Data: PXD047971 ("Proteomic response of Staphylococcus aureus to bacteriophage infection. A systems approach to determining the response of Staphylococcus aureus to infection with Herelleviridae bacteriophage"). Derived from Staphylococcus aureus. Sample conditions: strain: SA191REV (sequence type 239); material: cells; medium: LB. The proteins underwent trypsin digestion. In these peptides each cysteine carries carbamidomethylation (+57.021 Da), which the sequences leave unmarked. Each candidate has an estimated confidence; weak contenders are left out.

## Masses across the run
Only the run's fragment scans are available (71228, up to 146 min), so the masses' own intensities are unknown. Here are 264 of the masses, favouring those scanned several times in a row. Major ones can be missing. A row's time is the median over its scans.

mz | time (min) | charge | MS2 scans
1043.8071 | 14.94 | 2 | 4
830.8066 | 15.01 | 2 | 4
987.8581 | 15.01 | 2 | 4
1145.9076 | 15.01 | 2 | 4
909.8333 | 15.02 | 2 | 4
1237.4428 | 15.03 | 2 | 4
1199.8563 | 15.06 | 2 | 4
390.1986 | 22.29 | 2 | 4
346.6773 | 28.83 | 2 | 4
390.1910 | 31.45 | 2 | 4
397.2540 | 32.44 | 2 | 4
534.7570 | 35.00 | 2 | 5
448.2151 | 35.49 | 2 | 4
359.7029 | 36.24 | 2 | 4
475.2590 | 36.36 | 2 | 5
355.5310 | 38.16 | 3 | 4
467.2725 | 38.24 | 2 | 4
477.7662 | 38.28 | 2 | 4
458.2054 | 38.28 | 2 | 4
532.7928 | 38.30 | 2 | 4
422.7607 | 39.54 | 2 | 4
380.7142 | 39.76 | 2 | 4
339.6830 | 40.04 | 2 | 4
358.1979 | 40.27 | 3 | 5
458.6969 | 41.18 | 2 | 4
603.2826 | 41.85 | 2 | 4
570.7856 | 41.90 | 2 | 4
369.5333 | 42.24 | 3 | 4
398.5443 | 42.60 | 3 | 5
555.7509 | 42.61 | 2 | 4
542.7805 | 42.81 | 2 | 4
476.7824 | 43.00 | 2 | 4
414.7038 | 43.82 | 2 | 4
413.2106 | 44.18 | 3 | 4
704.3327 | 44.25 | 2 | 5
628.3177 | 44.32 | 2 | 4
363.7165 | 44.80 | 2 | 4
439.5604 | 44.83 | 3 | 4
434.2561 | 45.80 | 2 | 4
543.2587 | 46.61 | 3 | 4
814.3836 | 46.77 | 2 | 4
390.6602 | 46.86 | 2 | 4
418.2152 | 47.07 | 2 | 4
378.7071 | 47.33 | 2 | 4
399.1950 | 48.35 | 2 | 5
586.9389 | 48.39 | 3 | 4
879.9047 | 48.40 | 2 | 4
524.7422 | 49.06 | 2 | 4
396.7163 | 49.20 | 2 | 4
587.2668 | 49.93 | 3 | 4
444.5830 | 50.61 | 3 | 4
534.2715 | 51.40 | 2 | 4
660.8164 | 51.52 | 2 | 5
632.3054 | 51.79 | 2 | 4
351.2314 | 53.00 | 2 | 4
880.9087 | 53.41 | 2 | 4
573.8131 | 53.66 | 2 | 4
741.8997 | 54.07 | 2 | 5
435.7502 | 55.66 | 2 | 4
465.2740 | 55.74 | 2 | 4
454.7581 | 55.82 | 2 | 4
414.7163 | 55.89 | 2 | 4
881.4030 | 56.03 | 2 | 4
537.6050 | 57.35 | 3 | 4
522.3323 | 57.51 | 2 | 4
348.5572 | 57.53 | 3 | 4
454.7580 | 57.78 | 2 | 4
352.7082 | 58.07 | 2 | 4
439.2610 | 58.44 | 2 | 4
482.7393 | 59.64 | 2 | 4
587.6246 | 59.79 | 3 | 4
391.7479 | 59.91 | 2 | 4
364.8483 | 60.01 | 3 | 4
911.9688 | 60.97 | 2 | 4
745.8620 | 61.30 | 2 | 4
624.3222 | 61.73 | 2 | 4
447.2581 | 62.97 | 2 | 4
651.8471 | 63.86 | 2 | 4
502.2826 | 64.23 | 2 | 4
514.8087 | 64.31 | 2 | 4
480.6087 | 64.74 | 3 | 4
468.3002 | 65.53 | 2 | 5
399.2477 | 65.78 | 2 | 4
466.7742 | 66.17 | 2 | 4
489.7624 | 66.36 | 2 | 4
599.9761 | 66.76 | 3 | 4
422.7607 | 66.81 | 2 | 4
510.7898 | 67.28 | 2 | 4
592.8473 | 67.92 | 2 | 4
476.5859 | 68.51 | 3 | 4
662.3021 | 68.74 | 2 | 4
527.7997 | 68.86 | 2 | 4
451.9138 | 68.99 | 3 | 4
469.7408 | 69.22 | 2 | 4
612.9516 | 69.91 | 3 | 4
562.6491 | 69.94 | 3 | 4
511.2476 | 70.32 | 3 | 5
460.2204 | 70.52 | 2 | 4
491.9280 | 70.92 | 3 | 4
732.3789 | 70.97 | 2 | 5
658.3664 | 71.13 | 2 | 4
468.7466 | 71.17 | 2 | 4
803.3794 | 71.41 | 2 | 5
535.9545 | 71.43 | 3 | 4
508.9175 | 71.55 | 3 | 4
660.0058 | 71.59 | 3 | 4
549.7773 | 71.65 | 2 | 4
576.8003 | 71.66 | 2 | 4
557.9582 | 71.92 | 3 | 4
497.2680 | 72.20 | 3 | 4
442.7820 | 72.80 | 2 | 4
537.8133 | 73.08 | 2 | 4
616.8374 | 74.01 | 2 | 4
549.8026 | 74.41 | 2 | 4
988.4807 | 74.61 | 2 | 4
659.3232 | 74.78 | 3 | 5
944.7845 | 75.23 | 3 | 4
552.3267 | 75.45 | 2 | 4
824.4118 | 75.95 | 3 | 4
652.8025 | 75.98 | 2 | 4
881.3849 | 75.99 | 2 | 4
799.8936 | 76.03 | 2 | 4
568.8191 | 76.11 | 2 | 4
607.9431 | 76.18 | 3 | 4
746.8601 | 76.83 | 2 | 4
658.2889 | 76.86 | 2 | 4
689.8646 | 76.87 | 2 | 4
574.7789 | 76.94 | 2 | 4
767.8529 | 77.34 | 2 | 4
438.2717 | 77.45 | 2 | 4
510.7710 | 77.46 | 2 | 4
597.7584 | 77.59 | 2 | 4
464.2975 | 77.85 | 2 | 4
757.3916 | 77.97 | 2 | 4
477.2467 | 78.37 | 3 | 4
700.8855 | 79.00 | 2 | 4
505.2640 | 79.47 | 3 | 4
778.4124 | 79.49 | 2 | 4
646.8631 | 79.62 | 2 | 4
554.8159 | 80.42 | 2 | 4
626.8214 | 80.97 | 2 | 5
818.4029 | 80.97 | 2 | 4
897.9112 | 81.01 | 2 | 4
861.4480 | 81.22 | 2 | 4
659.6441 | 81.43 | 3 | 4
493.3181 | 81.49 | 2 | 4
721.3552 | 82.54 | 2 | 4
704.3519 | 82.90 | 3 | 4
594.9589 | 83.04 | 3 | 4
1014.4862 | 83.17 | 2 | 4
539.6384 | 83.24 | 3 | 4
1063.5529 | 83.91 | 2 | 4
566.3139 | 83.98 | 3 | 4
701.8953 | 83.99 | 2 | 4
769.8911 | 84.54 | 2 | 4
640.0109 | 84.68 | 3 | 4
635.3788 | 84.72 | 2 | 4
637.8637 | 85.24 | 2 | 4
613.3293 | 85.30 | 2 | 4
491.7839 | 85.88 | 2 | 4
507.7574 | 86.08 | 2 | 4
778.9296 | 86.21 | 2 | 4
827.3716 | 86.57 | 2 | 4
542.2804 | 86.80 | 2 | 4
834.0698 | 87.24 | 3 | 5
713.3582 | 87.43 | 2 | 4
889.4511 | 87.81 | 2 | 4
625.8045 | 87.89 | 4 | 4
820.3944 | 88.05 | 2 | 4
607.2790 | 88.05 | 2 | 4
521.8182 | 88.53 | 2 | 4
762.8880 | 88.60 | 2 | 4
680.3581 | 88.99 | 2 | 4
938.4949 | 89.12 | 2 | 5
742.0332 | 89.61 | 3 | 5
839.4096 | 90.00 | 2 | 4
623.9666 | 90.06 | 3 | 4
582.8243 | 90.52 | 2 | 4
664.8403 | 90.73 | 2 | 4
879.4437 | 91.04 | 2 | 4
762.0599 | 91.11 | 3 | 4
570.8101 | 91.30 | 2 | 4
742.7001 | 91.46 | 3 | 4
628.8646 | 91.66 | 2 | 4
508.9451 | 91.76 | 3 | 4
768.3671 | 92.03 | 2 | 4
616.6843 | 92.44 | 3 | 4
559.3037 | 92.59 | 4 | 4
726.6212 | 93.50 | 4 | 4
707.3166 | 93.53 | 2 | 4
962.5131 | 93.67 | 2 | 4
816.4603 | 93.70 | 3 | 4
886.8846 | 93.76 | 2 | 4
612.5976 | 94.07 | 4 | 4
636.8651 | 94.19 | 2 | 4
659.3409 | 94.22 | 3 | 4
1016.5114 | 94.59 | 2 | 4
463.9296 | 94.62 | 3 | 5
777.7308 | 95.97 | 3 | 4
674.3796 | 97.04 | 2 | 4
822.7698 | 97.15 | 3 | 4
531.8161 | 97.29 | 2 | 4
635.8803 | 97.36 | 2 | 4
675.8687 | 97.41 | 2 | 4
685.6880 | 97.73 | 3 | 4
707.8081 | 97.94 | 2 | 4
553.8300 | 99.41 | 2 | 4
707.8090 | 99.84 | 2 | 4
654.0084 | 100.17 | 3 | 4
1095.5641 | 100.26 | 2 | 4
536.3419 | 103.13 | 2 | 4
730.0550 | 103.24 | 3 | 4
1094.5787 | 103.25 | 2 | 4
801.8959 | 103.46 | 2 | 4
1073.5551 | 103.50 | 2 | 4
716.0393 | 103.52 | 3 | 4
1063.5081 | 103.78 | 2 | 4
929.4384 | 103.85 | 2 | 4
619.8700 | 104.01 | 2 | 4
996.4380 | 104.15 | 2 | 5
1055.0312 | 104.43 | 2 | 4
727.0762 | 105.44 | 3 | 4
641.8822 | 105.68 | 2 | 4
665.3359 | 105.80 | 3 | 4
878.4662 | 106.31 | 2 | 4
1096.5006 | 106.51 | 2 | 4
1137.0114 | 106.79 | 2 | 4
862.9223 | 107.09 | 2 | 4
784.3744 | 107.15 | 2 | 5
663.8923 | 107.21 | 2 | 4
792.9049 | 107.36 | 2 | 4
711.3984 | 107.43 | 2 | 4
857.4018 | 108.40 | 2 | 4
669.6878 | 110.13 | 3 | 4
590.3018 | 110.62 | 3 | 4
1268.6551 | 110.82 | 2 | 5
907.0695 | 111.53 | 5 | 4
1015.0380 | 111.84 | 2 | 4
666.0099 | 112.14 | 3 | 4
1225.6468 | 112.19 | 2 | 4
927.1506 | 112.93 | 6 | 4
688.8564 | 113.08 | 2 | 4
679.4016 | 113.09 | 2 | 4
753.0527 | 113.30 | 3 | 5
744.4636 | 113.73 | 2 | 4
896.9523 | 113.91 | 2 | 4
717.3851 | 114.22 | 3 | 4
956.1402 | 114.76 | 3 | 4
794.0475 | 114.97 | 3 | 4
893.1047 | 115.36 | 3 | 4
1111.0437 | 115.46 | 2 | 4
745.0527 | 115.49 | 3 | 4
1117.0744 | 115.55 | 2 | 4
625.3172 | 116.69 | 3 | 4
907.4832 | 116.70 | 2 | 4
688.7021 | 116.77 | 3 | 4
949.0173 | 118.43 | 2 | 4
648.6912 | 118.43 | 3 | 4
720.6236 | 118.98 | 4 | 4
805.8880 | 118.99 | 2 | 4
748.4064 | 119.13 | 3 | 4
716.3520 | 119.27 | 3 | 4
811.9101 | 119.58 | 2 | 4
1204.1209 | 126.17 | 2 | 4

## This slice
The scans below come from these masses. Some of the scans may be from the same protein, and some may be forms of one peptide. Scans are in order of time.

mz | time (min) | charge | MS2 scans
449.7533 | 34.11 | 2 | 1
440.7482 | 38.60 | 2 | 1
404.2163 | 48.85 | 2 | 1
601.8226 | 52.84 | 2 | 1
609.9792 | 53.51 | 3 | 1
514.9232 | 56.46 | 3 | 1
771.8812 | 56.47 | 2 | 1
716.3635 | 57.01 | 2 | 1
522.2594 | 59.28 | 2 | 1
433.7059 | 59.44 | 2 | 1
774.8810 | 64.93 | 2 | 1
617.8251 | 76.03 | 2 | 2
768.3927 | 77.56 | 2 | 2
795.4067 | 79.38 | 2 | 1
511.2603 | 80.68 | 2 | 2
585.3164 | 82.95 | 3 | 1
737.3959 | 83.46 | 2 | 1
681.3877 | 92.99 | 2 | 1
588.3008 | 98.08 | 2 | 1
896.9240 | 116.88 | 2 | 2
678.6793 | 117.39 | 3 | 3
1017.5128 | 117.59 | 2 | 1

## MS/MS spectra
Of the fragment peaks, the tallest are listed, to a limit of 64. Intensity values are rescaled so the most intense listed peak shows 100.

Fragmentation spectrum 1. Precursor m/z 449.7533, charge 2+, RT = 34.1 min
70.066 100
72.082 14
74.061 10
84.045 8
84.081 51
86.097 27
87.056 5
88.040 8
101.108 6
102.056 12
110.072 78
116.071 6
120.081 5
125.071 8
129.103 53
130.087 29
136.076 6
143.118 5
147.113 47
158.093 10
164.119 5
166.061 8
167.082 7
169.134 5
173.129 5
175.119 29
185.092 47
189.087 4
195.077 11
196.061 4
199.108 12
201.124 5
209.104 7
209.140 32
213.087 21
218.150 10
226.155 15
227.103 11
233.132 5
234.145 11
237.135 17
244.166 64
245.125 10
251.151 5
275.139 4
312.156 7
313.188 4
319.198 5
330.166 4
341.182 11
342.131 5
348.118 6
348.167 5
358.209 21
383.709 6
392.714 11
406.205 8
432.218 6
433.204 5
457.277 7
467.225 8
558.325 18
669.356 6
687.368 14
Best candidate: HVETLTAK (confidence 99%)
Protein: UDP-N-acetylglucosamine 1-carboxyvinyltransferase 2 (murA2, P65456)
Fragment assignments: imm V (72.082), imm T (74.061), imm E-18 (84.045), imm K-17 (84.081), imm L/I (86.097), imm K (101.108), imm E (102.056), imm H (110.072), y1-18 (129.103), y1-17 (130.087), y1 (147.113), y2-17 (201.124), a2 (209.140), y2 (218.150), b2 (237.135), int(VET-18) (312.156), y3 (319.198), int(VET) (330.166), b6(2+) (341.182), b3-18 (348.167), b4 (467.225)
Apparently also in the isolation window: DPETVNPK, 2+, precursor 450.23. Ions: b2 (213.087), y2 (244.166), b3 (342.131), y3 (358.209), y4 (457.277), y5 (558.325), y6 (687.368)

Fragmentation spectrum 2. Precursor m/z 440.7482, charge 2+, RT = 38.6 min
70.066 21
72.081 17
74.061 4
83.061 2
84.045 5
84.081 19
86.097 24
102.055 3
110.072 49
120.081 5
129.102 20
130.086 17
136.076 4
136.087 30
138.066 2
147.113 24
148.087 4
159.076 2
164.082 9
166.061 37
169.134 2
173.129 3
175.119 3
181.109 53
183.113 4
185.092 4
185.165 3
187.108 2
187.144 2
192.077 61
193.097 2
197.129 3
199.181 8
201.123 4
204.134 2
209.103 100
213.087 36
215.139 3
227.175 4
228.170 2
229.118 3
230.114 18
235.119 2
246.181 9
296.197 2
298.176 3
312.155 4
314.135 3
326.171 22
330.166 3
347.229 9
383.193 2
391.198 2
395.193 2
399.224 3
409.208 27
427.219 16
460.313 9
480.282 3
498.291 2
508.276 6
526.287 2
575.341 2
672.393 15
Best candidate: AHPDLTVK (confidence 99%)
Protein: Membrane protein (NCTC5664_02011, A0A380DU25)
Fragment assignments: imm P (70.066), imm V (72.081), imm T (74.061), imm K-17 (84.081), imm L/I (86.097), imm H (110.072), y1-18 (129.102), y1-17 (130.086), y1 (147.113), int(TV-28) (173.129), a2 (181.109), int(TV-18) (183.113), int(PD-28) (185.092), int(LT-28) (187.144), int(LT-18) (197.129), int(TV) (201.123), b2 (209.103), int(PD) (213.087), int(LT) (215.139), y2-18 (228.170), int(DL) (229.118), int(HP) (235.119), y2 (246.181), int(DLT-18) (312.155), int(PDL) (326.171), int(DLT) (330.166), y3 (347.229), int(PDLT) (427.219), y4 (460.313), int(PDLTV) (526.287), y5 (575.341), y6 (672.393)

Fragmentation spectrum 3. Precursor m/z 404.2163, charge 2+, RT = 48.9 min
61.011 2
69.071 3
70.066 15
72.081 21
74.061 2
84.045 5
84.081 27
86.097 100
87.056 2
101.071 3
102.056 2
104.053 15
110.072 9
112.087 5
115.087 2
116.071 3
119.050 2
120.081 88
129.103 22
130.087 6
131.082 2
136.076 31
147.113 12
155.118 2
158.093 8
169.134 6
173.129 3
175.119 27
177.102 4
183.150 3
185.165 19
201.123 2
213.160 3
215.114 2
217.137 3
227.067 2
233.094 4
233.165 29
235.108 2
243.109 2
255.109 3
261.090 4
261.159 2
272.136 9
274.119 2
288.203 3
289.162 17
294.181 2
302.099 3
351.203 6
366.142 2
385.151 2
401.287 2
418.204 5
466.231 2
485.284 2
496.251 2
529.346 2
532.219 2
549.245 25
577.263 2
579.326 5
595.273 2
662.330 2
Best candidate: LVEDGFK (confidence 99%)
Protein: Diacetyl reductase [(S)-acetoin forming] (butA, P66775)
Fragment assignments: imm V (72.081), imm E-18 (84.045), imm K-17 (84.081), imm L/I (86.097), imm E (102.056), imm F (120.081), y1-18 (129.103), y1-17 (130.087), y1 (147.113), a2 (185.165), b2 (213.160), y2 (294.181), int(EDG) (302.099), y3 (351.203), y4 (466.231), y5-18 (577.263), y5 (595.273)

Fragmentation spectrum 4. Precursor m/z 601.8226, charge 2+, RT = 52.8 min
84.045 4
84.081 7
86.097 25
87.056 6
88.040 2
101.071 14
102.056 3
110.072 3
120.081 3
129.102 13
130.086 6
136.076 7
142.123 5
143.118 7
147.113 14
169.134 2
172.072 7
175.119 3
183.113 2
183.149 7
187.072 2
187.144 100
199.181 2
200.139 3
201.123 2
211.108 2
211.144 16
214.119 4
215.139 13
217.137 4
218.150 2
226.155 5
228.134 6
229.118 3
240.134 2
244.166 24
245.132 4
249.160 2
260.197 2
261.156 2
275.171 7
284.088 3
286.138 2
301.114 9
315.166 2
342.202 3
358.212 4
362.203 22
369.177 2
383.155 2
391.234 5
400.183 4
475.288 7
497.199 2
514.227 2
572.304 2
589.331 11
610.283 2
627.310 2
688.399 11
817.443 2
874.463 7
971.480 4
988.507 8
Best candidate: TLNGEVNISGAK (confidence 99%)
Protein: UDP-N-acetylglucosamine 1-carboxyvinyltransferase 2 (murA2, P65456)
Fragment assignments: imm E-18 (84.045), imm K-17 (84.081), imm L/I (86.097), imm N (87.056), imm E (102.056), y1-18 (129.102), y1-17 (130.086), y1 (147.113), int(NG) (172.072), int(GE) (187.072), a2 (187.144), y2-18 (200.139), y2-17 (201.123), int(EV-18) (211.108), int(VN) (214.119), b2 (215.139), y2 (218.150), int(LN) (228.134), int(EV) (229.118), y3 (275.171), int(GEV) (286.138), int(NGE) (301.114), int(NIS) (315.166), y4 (362.203), b4-17 (369.177), int(NGEV) (400.183), y5 (475.288), y6-17 (572.304), y6 (589.331), y7 (688.399), y8 (817.443), y9 (874.463), y10-17 (971.480), y10 (988.507)

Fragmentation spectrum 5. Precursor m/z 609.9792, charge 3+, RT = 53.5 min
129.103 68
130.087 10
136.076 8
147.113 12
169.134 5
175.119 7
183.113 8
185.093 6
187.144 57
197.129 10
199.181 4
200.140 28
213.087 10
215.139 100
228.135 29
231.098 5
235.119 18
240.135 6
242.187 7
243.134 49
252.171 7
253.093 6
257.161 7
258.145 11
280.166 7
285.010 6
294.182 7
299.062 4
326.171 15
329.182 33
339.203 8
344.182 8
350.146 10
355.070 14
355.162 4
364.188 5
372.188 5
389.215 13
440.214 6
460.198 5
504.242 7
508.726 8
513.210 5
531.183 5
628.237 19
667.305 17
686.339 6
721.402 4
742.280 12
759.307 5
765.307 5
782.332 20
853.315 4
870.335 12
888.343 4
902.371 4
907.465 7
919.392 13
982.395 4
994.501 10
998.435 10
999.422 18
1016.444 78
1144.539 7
Best candidate: LETINLKPHDYDNQK (confidence 99%)
Protein: Amino acid permease (G6Y24_03915, A0A6M1XLP9)
Fragment assignments: y1-18 (129.103), y1-17 (130.087), imm Y (136.076), y1 (147.113), int(IN-28) (200.140), int(ET-18) (213.087), a2 (215.139), int(IN) (228.135), int(ET) (231.098), int(PH) (235.119), int(LK) (242.187), b2 (243.134), int(HD) (253.093), y2-18 (257.161), y2-17 (258.145), b3-18 (326.171), int(TIN) (329.182), b3 (344.182), int(PHD) (350.146), y3-17 (372.188), y3 (389.215), y7(2+) (460.198), y4 (504.242), y8(2+) (508.726), int(PHDY) (513.210), int(HDYD) (531.183), int(PHDYD) (628.237), y5 (667.305), y11(2+) (686.339), int(PHDYDN) (742.280), y6-17 (765.307), y6 (782.332), y7-17 (902.371), y7 (919.392), y8-18 (998.435), y8-17 (999.422), y8 (1016.444), y9 (1144.539)

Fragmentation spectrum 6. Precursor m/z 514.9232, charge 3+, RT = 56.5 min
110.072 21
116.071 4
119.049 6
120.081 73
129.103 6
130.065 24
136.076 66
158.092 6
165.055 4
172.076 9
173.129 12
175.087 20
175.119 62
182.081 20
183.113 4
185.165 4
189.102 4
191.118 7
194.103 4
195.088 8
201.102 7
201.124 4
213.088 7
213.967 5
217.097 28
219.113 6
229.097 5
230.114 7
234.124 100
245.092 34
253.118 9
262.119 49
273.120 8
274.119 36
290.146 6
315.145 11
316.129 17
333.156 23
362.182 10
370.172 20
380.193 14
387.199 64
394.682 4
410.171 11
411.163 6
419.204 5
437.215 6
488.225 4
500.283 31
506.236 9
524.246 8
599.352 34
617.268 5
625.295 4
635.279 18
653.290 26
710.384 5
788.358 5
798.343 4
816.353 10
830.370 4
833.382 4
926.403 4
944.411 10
Best candidate: ELHGSEYQVIPDR (confidence 99%)
Protein: UDP-N-acetylglucosamine 1-carboxyvinyltransferase 2 (murA2, P65456)
Fragment assignments: imm H (110.072), imm Y (136.076), y1-17 (158.092), y1 (175.119), y3(2+) (194.103), int(HG) (195.088), int(PD) (213.088), b4(2+) (219.113), y2-17 (273.120), y2 (290.146), b3-18 (362.182), y3-17 (370.172), b3 (380.193), y3 (387.199), int(HGSE) (411.163), b4-18 (419.204), b4 (437.215), y4 (500.283), b5-18 (506.236), b5 (524.246), y5 (599.352), a6 (625.295), b6-18 (635.279), b6 (653.290), y6-17 (710.384), a7 (788.358), b7-18 (798.343), b7 (816.353), b8-18 (926.403), b8 (944.411)

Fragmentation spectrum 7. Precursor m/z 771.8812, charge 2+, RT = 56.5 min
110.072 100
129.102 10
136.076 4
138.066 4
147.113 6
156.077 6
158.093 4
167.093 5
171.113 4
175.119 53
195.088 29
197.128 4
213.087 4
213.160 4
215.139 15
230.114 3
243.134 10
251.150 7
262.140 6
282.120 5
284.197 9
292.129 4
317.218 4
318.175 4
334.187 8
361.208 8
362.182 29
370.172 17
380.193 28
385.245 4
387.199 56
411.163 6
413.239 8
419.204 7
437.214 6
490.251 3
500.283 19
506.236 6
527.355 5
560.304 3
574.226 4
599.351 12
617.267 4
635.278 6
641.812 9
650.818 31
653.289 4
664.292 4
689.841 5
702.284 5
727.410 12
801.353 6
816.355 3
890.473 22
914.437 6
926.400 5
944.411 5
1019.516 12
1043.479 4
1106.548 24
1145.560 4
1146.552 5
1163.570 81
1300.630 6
Same neutral mass as scan 6, at another charge and at about the same time. Shared peaks include scan 6's b4, b6, b7, b8, y1, y3, y4 and y5.
Best candidate: ELHGSEYQVIPDR (confidence 99%)
Protein: UDP-N-acetylglucosamine 1-carboxyvinyltransferase 2 (murA2, P65456)
Fragment assignments: imm H (110.072), imm Y (136.076), y1-17 (158.093), int(HG-28) (167.093), y1 (175.119), int(HG) (195.088), int(PD) (213.087), int(VI) (213.160), a2 (215.139), b2 (243.134), int(LH) (251.150), int(HGS) (282.120), int(YQ) (292.129), b3-18 (362.182), y3-17 (370.172), b3 (380.193), y3 (387.199), int(HGSE) (411.163), b4-18 (419.204), b4 (437.214), y4 (500.283), b5-18 (506.236), y5 (599.351), b6-18 (635.278), y11-18(2+) (641.812), y11(2+) (650.818), b6 (653.289), y6 (727.410), b7 (816.355), y7 (890.473), b8-18 (926.400), b8 (944.411), y8 (1019.516), b9 (1043.479), y9 (1106.548), y10-18 (1145.560), y10-17 (1146.552), y10 (1163.570), y11 (1300.630)

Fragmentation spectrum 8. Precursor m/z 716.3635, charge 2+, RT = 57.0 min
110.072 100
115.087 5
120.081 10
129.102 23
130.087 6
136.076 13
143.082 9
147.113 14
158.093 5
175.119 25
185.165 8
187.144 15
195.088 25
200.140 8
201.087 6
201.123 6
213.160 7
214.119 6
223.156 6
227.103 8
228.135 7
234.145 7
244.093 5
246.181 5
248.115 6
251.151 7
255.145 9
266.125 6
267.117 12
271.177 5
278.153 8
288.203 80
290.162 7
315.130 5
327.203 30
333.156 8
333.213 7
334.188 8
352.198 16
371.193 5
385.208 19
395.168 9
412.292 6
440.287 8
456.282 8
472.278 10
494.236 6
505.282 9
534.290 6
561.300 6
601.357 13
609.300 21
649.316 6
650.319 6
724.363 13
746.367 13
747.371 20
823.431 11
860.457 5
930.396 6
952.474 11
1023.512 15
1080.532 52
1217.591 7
Best candidate: TLHGAEVYASDLR (confidence 99%)
Protein: UDP-N-acetylglucosamine 1-carboxyvinyltransferase 2 (murA2, P65456)
Fragment assignments: imm H (110.072), imm Y (136.076), y1-17 (158.093), y1 (175.119), a2 (187.144), int(HG) (195.088), int(AE) (201.087), int(LH-28) (223.156), int(LH) (251.151), int(HGA) (266.125), y2-17 (271.177), y2 (288.203), b3-18 (334.188), b3 (352.198), int(HGAE) (395.168), y5 (561.300), b6 (609.300), y6 (724.363), y7 (823.431), y8 (952.474), y9 (1023.512), y10 (1080.532), y11 (1217.591)

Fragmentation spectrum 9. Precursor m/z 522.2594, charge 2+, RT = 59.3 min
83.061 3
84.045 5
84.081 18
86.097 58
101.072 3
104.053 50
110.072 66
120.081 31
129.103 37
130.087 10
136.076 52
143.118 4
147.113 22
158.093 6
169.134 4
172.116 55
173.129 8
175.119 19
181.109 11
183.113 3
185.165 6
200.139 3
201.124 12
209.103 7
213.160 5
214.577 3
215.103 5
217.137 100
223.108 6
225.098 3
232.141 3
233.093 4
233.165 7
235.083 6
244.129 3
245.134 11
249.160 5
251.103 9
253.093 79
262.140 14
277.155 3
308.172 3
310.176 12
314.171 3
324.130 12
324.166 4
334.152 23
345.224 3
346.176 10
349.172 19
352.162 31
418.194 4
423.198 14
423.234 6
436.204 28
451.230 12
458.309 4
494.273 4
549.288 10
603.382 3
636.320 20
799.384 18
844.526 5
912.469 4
Best candidate: MLYSLSSDK (confidence 99%)
Protein: Amino acid permease (G6Y24_03915, A0A6M1XLP9)
Fragment assignments: imm K-17 (84.081), imm L/I (86.097), imm M (104.053), y1-18 (129.103), y1-17 (130.087), imm Y (136.076), y1 (147.113), int(SL-28) (173.129), int(SL-18) (183.113), int(SL) (201.124), a2 (217.137), int(YS-28) (223.108), int(YS-18) (233.093), y2-18 (244.129), b2 (245.134), int(LY-28) (249.160), int(YS) (251.103), y2 (262.140), int(LY) (277.155), y3 (349.172), y4-18 (418.194), y4 (436.204), y5 (549.288), y6 (636.320), y7 (799.384), y8 (912.469)

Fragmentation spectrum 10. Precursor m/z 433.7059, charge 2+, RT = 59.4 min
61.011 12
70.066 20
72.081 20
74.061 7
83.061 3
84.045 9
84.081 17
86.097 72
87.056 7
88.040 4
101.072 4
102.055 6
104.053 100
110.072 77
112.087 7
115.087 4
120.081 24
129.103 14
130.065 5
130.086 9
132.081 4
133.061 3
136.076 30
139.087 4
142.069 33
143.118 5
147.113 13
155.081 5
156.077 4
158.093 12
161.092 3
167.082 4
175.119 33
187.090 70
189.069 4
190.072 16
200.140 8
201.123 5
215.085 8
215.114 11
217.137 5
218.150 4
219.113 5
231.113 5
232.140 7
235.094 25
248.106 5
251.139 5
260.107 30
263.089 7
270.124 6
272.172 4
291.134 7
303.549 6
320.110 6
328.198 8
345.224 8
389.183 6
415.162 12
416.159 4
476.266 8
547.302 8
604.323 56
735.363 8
Best candidate: MMGAMLGR (confidence 99%)
Protein: UDP-N-acetylglucosamine 1-carboxyvinyltransferase 2 (murA2, P65456)
Fragment assignments: imm L/I (86.097), imm M (104.053), imm R-17 (112.087), y1-17 (158.093), y1 (175.119), y2-17 (215.114), y2 (232.140), a2 (235.094), int(MGA) (260.107), b2 (263.089), b3 (320.110), y3-17 (328.198), y3 (345.224), y4 (476.266), y5 (547.302), y6 (604.323), y7 (735.363)

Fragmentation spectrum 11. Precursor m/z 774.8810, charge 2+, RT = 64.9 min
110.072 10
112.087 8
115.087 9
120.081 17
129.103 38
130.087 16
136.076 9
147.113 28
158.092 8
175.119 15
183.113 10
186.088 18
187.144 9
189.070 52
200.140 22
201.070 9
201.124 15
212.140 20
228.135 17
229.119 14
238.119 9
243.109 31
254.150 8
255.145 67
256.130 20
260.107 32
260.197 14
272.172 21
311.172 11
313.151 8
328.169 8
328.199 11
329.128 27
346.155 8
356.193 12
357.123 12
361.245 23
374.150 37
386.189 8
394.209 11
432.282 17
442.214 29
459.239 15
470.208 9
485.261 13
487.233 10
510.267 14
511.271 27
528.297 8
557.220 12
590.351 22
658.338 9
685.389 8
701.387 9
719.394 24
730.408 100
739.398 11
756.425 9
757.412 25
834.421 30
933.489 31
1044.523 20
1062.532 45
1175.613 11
Best candidate: MGANIEVDEGTATIK (confidence 99%)
Protein: UDP-N-acetylglucosamine 1-carboxyvinyltransferase 2 (murA2, P65456)
Fragment assignments: y1-18 (129.103), y1-17 (130.087), y1 (147.113), b2 (189.070), int(GAN) (243.109), b3 (260.107), y2 (260.197), a4 (346.155), int(GANI) (356.193), b4-17 (357.123), y3 (361.245), b4 (374.150), y4 (432.282), a5 (459.239), b5-17 (470.208), b5 (487.233), y6 (590.351), y7-18 (701.387), y7 (719.394), y8 (834.421), y9 (933.489), y10-18 (1044.523), y10 (1062.532), y11 (1175.613)

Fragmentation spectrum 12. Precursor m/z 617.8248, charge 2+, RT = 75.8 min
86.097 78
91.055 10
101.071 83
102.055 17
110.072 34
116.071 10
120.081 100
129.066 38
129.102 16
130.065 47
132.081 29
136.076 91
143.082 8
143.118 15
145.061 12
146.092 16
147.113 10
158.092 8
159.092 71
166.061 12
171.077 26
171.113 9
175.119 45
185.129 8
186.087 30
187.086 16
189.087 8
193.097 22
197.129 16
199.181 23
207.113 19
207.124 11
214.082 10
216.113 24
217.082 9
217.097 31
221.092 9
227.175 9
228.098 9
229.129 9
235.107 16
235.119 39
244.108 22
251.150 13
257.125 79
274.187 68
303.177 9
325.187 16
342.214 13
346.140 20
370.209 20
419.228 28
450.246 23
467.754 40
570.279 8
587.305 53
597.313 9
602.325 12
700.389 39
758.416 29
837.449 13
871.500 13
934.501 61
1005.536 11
Best candidate: FSELGVNVDVR (confidence 99%)
Protein: UDP-N-acetylglucosamine 1-carboxyvinyltransferase 2 (murA2, P65456)
Fragment assignments: imm L/I (86.097), imm E (102.055), imm F (120.081), y1-17 (158.092), y1 (175.119), a2 (207.113), b2-18 (217.097), b2 (235.107), y2 (274.187), b3-18 (346.140), int(GVNV) (370.209), y5 (602.325), y7 (758.416), y8 (871.500)

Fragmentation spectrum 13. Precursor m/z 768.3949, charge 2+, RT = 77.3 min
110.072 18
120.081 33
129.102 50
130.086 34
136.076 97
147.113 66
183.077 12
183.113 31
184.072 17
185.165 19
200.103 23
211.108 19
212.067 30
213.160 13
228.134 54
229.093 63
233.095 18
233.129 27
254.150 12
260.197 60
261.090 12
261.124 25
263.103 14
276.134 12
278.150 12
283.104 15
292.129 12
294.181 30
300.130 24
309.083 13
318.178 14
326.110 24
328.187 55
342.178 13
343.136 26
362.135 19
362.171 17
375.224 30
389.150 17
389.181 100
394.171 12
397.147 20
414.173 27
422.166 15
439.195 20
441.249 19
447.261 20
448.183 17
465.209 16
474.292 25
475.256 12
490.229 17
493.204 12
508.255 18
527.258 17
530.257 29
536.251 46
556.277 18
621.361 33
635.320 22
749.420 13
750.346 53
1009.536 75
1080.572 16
Best candidate: INNNAPYQFVDIK (confidence 99%)
Protein: UDP-N-acetylglucosamine 1-carboxyvinyltransferase 2 (murA2, P65456)
Fragment assignments: imm F (120.081), y1-18 (129.102), y1-17 (130.086), imm Y (136.076), y1 (147.113), b2-17 (211.108), b2 (228.134), y2 (260.197), int(NNA) (300.130), int(VDI) (328.187), b3 (342.178), int(NNN) (343.136), int(FVD) (362.171), y3 (375.224), int(PYQ) (389.181), int(NNNA) (414.173), b4-17 (439.195), y4 (474.292), int(FVDI) (475.256), int(QFVD) (490.229), b5 (527.258), int(PYQF) (536.251), y5 (621.361), int(PYQFV) (635.320), y6 (749.420), int(PYQFVD) (750.346), y8 (1009.536), y9 (1080.572)

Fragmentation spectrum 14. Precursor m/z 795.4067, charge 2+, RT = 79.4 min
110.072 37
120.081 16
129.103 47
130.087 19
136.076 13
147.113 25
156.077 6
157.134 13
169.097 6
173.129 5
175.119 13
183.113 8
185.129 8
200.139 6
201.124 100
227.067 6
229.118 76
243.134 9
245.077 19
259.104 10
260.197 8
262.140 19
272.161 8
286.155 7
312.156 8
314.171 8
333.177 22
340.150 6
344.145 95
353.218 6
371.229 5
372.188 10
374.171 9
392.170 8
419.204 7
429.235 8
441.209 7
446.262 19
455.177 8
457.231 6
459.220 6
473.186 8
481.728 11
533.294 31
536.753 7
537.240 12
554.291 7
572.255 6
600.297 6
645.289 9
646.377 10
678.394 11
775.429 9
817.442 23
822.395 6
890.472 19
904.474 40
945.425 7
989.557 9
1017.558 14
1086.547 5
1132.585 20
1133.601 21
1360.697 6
Best candidate: unidentified
Several fragments fit a peptide of similar m/z: VEDIDLSGNLSLADK, 2+, precursor 794.91. Ions: y1 (147.113), b2 (229.118), y2 (262.140), y3 (333.177), b3 (344.145), y4 (446.262), b4 (457.231), y5 (533.294), b5 (572.255), y6 (646.377), y8 (817.442), y9 (904.474), y10 (1017.558), y11 (1132.585), y13 (1360.697)

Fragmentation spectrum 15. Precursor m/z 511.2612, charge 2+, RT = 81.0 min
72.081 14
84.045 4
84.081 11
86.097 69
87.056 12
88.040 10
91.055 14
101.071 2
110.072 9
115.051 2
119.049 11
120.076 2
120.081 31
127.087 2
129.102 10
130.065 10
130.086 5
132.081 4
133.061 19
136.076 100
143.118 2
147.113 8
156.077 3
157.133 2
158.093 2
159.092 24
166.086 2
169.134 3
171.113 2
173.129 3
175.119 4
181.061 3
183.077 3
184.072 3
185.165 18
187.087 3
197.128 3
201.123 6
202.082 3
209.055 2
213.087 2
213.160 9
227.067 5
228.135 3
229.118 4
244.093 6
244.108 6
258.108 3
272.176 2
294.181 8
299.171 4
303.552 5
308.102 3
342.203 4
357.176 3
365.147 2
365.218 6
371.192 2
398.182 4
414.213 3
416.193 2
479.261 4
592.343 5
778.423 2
Best candidate: DQWLNAFK (confidence 99%)
Protein: Amino acid permease (G6Y24_03915, A0A6M1XLP9)
Fragment assignments: imm Q-17 (84.045), imm K-17 (84.081), imm L/I (86.097), imm N (87.056), a1 (88.040), imm Q (101.071), imm F (120.081), y1-18 (129.102), y1-17 (130.086), y1 (147.113), imm W (159.092), b2-17 (227.067), b2 (244.093), y2 (294.181), int(LNA) (299.171), y3 (365.218), int(WLN) (414.213), y4 (479.261), y5 (592.343), y6 (778.423)

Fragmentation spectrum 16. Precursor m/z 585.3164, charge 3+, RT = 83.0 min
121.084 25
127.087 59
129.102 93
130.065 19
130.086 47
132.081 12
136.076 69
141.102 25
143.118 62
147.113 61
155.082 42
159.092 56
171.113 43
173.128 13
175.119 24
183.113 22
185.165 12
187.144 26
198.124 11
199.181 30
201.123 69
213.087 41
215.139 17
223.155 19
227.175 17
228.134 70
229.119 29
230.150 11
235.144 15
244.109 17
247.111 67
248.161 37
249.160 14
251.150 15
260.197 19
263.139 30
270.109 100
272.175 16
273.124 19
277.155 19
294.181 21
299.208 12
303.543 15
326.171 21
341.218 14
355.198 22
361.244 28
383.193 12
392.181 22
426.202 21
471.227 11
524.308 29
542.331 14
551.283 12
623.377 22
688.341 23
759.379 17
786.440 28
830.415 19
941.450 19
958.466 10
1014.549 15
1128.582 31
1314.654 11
Best candidate: VAGVLWGIQAAHEQFK (confidence 99%)
Protein: Diacetyl reductase [(S)-acetoin forming] (butA, P66775)
Fragment assignments: y1-18 (129.102), y1-17 (130.086), a2 (143.118), y1 (147.113), imm W (159.092), b2 (171.113), b3 (228.134), y2-17 (277.155), y2 (294.181), int(AGVL) (341.218), y8-17(2+) (471.227), y4 (551.283), y5 (688.341), y6 (759.379), y7 (830.415), y8-17 (941.450), y8 (958.466), y10 (1128.582), y11 (1314.654)

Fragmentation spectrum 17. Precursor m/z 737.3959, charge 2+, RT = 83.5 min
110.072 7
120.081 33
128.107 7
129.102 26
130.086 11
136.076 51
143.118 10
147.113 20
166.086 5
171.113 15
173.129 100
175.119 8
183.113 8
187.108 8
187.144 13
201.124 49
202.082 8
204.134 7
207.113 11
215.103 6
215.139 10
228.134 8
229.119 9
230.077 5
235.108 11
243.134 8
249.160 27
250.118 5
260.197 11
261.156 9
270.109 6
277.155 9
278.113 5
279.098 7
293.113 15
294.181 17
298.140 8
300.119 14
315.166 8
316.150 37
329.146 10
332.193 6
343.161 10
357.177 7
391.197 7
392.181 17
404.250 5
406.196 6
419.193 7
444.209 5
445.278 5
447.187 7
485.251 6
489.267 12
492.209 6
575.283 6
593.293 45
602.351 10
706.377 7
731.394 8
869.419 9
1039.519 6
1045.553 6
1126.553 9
Best candidate: TVDLSNLEINDIK (confidence 99%)
Protein: Membrane protein (NCTC5664_02011, A0A380DU25)
Fragment assignments: y1-18 (129.102), y1-17 (130.086), y1 (147.113), a2 (173.129), b2-18 (183.113), b2 (201.124), y2 (260.197), b3-18 (298.140), int(LSN) (315.166), b3 (316.150), int(IND) (343.161), int(NLE) (357.177), int(SNLE) (444.209), y4 (489.267), y5 (602.351), y6 (731.394), y9 (1045.553)

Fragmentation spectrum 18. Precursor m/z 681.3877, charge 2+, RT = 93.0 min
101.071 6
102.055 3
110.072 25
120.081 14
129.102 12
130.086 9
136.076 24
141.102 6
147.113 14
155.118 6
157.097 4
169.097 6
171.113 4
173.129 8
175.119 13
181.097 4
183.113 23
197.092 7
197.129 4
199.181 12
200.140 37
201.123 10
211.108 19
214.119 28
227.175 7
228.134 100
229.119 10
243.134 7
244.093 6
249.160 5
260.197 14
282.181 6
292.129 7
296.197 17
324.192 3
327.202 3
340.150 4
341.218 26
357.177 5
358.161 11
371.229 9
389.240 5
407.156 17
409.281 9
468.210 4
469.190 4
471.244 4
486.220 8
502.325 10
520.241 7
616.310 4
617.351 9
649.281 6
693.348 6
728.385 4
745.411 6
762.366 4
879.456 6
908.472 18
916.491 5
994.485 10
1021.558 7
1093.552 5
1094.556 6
Best candidate: LNLLYQDLEIK (confidence 99%)
Protein: Membrane protein (NCTC5664_02011, A0A380DU25)
Fragment assignments: imm Q (101.071), imm E (102.055), y1-18 (129.102), y1-17 (130.086), imm Y (136.076), y1 (147.113), int(LL-28) (199.181), a2 (200.140), int(DL-28) (201.123), b2-17 (211.108), int(LL) (227.175), b2 (228.134), int(DL) (229.119), int(LE) (243.134), int(QD) (244.093), y2 (260.197), int(YQ) (292.129), b3-17 (324.192), int(DLE-18) (340.150), b3 (341.218), int(QDL) (357.177), int(DLE) (358.161), y3-18 (371.229), y3 (389.240), int(YQD) (407.156), int(DLEI) (471.244), int(QDLE) (486.220), y4 (502.325), int(LYQD) (520.241), y5 (617.351), y7 (908.472), y8 (1021.558)

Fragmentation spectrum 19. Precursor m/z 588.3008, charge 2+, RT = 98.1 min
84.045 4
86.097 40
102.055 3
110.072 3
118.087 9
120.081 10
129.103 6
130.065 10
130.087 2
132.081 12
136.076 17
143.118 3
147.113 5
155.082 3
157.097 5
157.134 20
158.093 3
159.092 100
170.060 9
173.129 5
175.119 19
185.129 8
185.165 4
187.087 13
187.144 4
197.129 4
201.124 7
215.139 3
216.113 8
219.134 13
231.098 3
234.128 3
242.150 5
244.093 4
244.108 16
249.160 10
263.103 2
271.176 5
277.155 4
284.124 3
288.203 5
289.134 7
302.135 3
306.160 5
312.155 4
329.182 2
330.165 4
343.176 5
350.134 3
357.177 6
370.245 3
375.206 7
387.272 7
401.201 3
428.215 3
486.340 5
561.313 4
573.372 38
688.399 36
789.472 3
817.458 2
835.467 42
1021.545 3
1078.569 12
Best candidate: ALGADIWTETV (confidence 65%)
Protein: UDP-N-acetylglucosamine 1-carboxyvinyltransferase 2 (murA2, P65456), if the peptide is right
Fragment assignments: imm E-18 (84.045), imm L/I (86.097), imm E (102.055), y1 (118.087), a2 (157.134), imm W (159.092), b2 (185.129), y2-18 (201.124), y2 (219.134), b3 (242.150), int(GAD) (244.093), y3-18 (330.165), int(LGAD) (357.177), b5 (428.215)

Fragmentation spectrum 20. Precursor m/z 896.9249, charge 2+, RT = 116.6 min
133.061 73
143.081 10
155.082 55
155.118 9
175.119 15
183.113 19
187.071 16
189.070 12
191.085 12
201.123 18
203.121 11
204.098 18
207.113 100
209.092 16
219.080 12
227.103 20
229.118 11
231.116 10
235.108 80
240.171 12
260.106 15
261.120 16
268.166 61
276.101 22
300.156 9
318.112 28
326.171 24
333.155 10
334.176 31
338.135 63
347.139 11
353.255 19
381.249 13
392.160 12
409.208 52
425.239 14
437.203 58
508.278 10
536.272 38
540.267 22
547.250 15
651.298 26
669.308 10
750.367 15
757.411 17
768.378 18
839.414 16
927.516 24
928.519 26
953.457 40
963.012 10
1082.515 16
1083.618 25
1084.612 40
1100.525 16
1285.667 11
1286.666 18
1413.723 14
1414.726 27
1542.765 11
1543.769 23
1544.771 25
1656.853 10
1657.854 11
Best candidate: EPEVVDVANFLTSMGAN (confidence 99%)
Protein: UDP-N-acetylglucosamine 1-carboxyvinyltransferase 2 (murA2, P65456)
Fragment assignments: y1 (133.061), y2-17 (187.071), y2 (204.098), b2-18 (209.092), b2 (227.103), int(MGA) (260.106), y3 (261.120), int(SMG) (276.101), int(PEV) (326.171), int(ANF) (333.155), b3-18 (338.135), int(SMGA) (347.139), y4 (392.160), int(PEVV) (425.239), b4-18 (437.203), b5-18 (536.272), int(PEVVD) (540.267), b6-18 (651.298), b6 (669.308), b7-18 (750.367), b7 (768.378), b8 (839.414), b9 (953.457), b10-18 (1082.515), b10 (1100.525)

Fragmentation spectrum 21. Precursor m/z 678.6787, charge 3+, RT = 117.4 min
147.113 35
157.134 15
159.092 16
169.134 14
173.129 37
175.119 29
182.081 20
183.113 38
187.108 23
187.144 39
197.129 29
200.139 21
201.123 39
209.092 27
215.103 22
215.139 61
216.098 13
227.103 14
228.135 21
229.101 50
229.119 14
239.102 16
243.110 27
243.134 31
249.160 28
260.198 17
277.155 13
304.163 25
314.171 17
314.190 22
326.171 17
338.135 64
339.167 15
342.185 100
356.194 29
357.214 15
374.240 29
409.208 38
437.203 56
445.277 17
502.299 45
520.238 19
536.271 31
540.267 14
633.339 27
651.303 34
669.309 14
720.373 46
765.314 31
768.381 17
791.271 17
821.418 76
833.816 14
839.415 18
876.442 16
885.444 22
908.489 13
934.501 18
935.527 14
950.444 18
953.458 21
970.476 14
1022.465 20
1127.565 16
Compared with scan 20, the neutral mass is about 241.18 Da heavier. Recurring here: scan 20's b2, b6, b7, b8 and b9. Shifted by that mass: that scan's y1 to 374.240 (y3 here), y2 to 445.277 (y4 here), y3 to 502.299 (y5 here), y4 to 633.339 (y6 here).
Best candidate: EPEVVDVANFLTSMGANIK (confidence 99%)
Protein: UDP-N-acetylglucosamine 1-carboxyvinyltransferase 2 (murA2, P65456)
Fragment assignments: y1 (147.113), b2-18 (209.092), b2 (227.103), int(GAN) (243.110), y2 (260.198), int(VVD) (314.171), int(PEV) (326.171), b3-18 (338.135), int(GANI) (356.194), y3-17 (357.214), y3 (374.240), b4-18 (437.203), y4 (445.277), y5 (502.299), b5-18 (536.271), int(PEVVD) (540.267), y6 (633.339), b6-18 (651.303), b6 (669.309), y7 (720.373), b7 (768.381), y8 (821.418), b8 (839.415), y9 (934.501), b9 (953.458)

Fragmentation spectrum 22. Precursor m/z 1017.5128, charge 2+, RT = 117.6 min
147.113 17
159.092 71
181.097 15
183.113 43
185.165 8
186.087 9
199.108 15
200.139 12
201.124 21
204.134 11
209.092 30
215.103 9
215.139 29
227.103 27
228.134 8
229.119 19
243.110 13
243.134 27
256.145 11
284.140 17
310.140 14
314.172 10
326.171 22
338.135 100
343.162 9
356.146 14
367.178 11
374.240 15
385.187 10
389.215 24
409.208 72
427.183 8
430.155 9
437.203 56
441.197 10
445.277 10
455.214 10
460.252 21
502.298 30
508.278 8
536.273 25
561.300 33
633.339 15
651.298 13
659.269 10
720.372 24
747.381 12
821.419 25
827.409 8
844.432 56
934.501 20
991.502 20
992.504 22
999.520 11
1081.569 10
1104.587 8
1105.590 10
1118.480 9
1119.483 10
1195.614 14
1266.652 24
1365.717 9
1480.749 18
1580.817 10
Same neutral mass as scan 21, in a different charge state and at about the same time. Shared peaks include scan 21's y1, y3, y4, y5, y6, y7, y8 and y9.
Best candidate: EPEVVDVANFLTSMGANIK (confidence 99%)
Protein: UDP-N-acetylglucosamine 1-carboxyvinyltransferase 2 (murA2, P65456)
Fragment assignments: y1 (147.113), int(AN) (186.087), a2 (199.108), int(NI-28) (200.139), int(EV-28) (201.124), b2-18 (209.092), int(VD) (215.103), int(LT) (215.139), b2 (227.103), int(NI) (228.134), int(EV) (229.119), int(GAN) (243.110), int(VVD) (314.172), int(PEV) (326.171), b3-18 (338.135), b3 (356.146), y3 (374.240), b4-18 (437.203), y4 (445.277), b4 (455.214), y5 (502.298), b5-18 (536.273), y6 (633.339), b6-18 (651.298), y7 (720.372), y8 (821.419), y9 (934.501), y10 (1081.569), y11 (1195.614), y12 (1266.652), y13 (1365.717), y14 (1480.749)
Apparently also in the isolation window: IEESDMYLHPDLDTWVIFPWTAGQGK, 3+, precursor 1016.82. Ions: y2 (204.134), b2 (243.134), y4 (389.215), y5 (460.252), y6 (561.300), y7 (747.381), y8 (844.432), y9 (991.502), y10 (1104.587), b9 (1118.480)

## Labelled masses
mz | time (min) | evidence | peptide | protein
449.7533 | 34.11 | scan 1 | HVETLTAK | murA2
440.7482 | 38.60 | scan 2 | AHPDLTVK | Membrane protein (A0A380DU25)
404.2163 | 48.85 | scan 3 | LVEDGFK | butA
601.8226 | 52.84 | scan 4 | TLNGEVNISGAK | murA2
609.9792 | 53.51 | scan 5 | LETINLKPHDYDNQK | Amino acid permease (A0A6M1XLP9)
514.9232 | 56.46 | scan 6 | ELHGSEYQVIPDR | murA2
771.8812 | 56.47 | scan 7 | ELHGSEYQVIPDR | murA2
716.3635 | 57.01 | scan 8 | TLHGAEVYASDLR | murA2
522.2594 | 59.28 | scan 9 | MLYSLSSDK | Amino acid permease (A0A6M1XLP9)
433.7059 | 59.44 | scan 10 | MMGAMLGR | murA2
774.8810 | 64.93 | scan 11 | MGANIEVDEGTATIK | murA2
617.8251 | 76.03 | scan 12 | FSELGVNVDVR | murA2
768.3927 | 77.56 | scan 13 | INNNAPYQFVDIK | murA2
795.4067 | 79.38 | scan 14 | not assigned | -
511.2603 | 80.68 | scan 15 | DQWLNAFK | Amino acid permease (A0A6M1XLP9)
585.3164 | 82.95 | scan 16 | VAGVLWGIQAAHEQFK | butA
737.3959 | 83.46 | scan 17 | TVDLSNLEINDIK | Membrane protein (A0A380DU25)
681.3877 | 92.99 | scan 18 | LNLLYQDLEIK | Membrane protein (A0A380DU25)
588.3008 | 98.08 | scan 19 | ALGADIWTETV (uncertain) | murA2, if the peptide is right
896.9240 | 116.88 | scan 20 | EPEVVDVANFLTSMGAN | murA2
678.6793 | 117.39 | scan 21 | EPEVVDVANFLTSMGANIK | murA2
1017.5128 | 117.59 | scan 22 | EPEVVDVANFLTSMGANIK | murA2

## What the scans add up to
- Scans 1, 4, 6, 7, 8, 10, 11, 12, 13, 20, 21 and 22: 10 peptides of UDP-N-acetylglucosamine 1-carboxyvinyltransferase 2 (murA2, P65456). These scans cover residues 13-24, 99-106, 191-209, 223-235, 261-279, 285-297, 343-357 and 360-372 of its 419 residues. Scan 19 may belong here too.
- Scans 2, 17 and 18: 3 peptides of Membrane protein (NCTC5664_02011, A0A380DU25). These scans cover residues 45-57, 85-92 and 157-167 of its 174 residues.
- Scans 3 and 16: 2 peptides of Diacetyl reductase [(S)-acetoin forming] (butA, P66775). These scans cover residues 24-30 and 113-128 of its 258 residues.
- Scans 5, 9 and 15: 3 peptides of Amino acid permease (G6Y24_03915, A0A6M1XLP9). These scans cover residues 315-323, 437-444 and 470-484 of its 484 residues.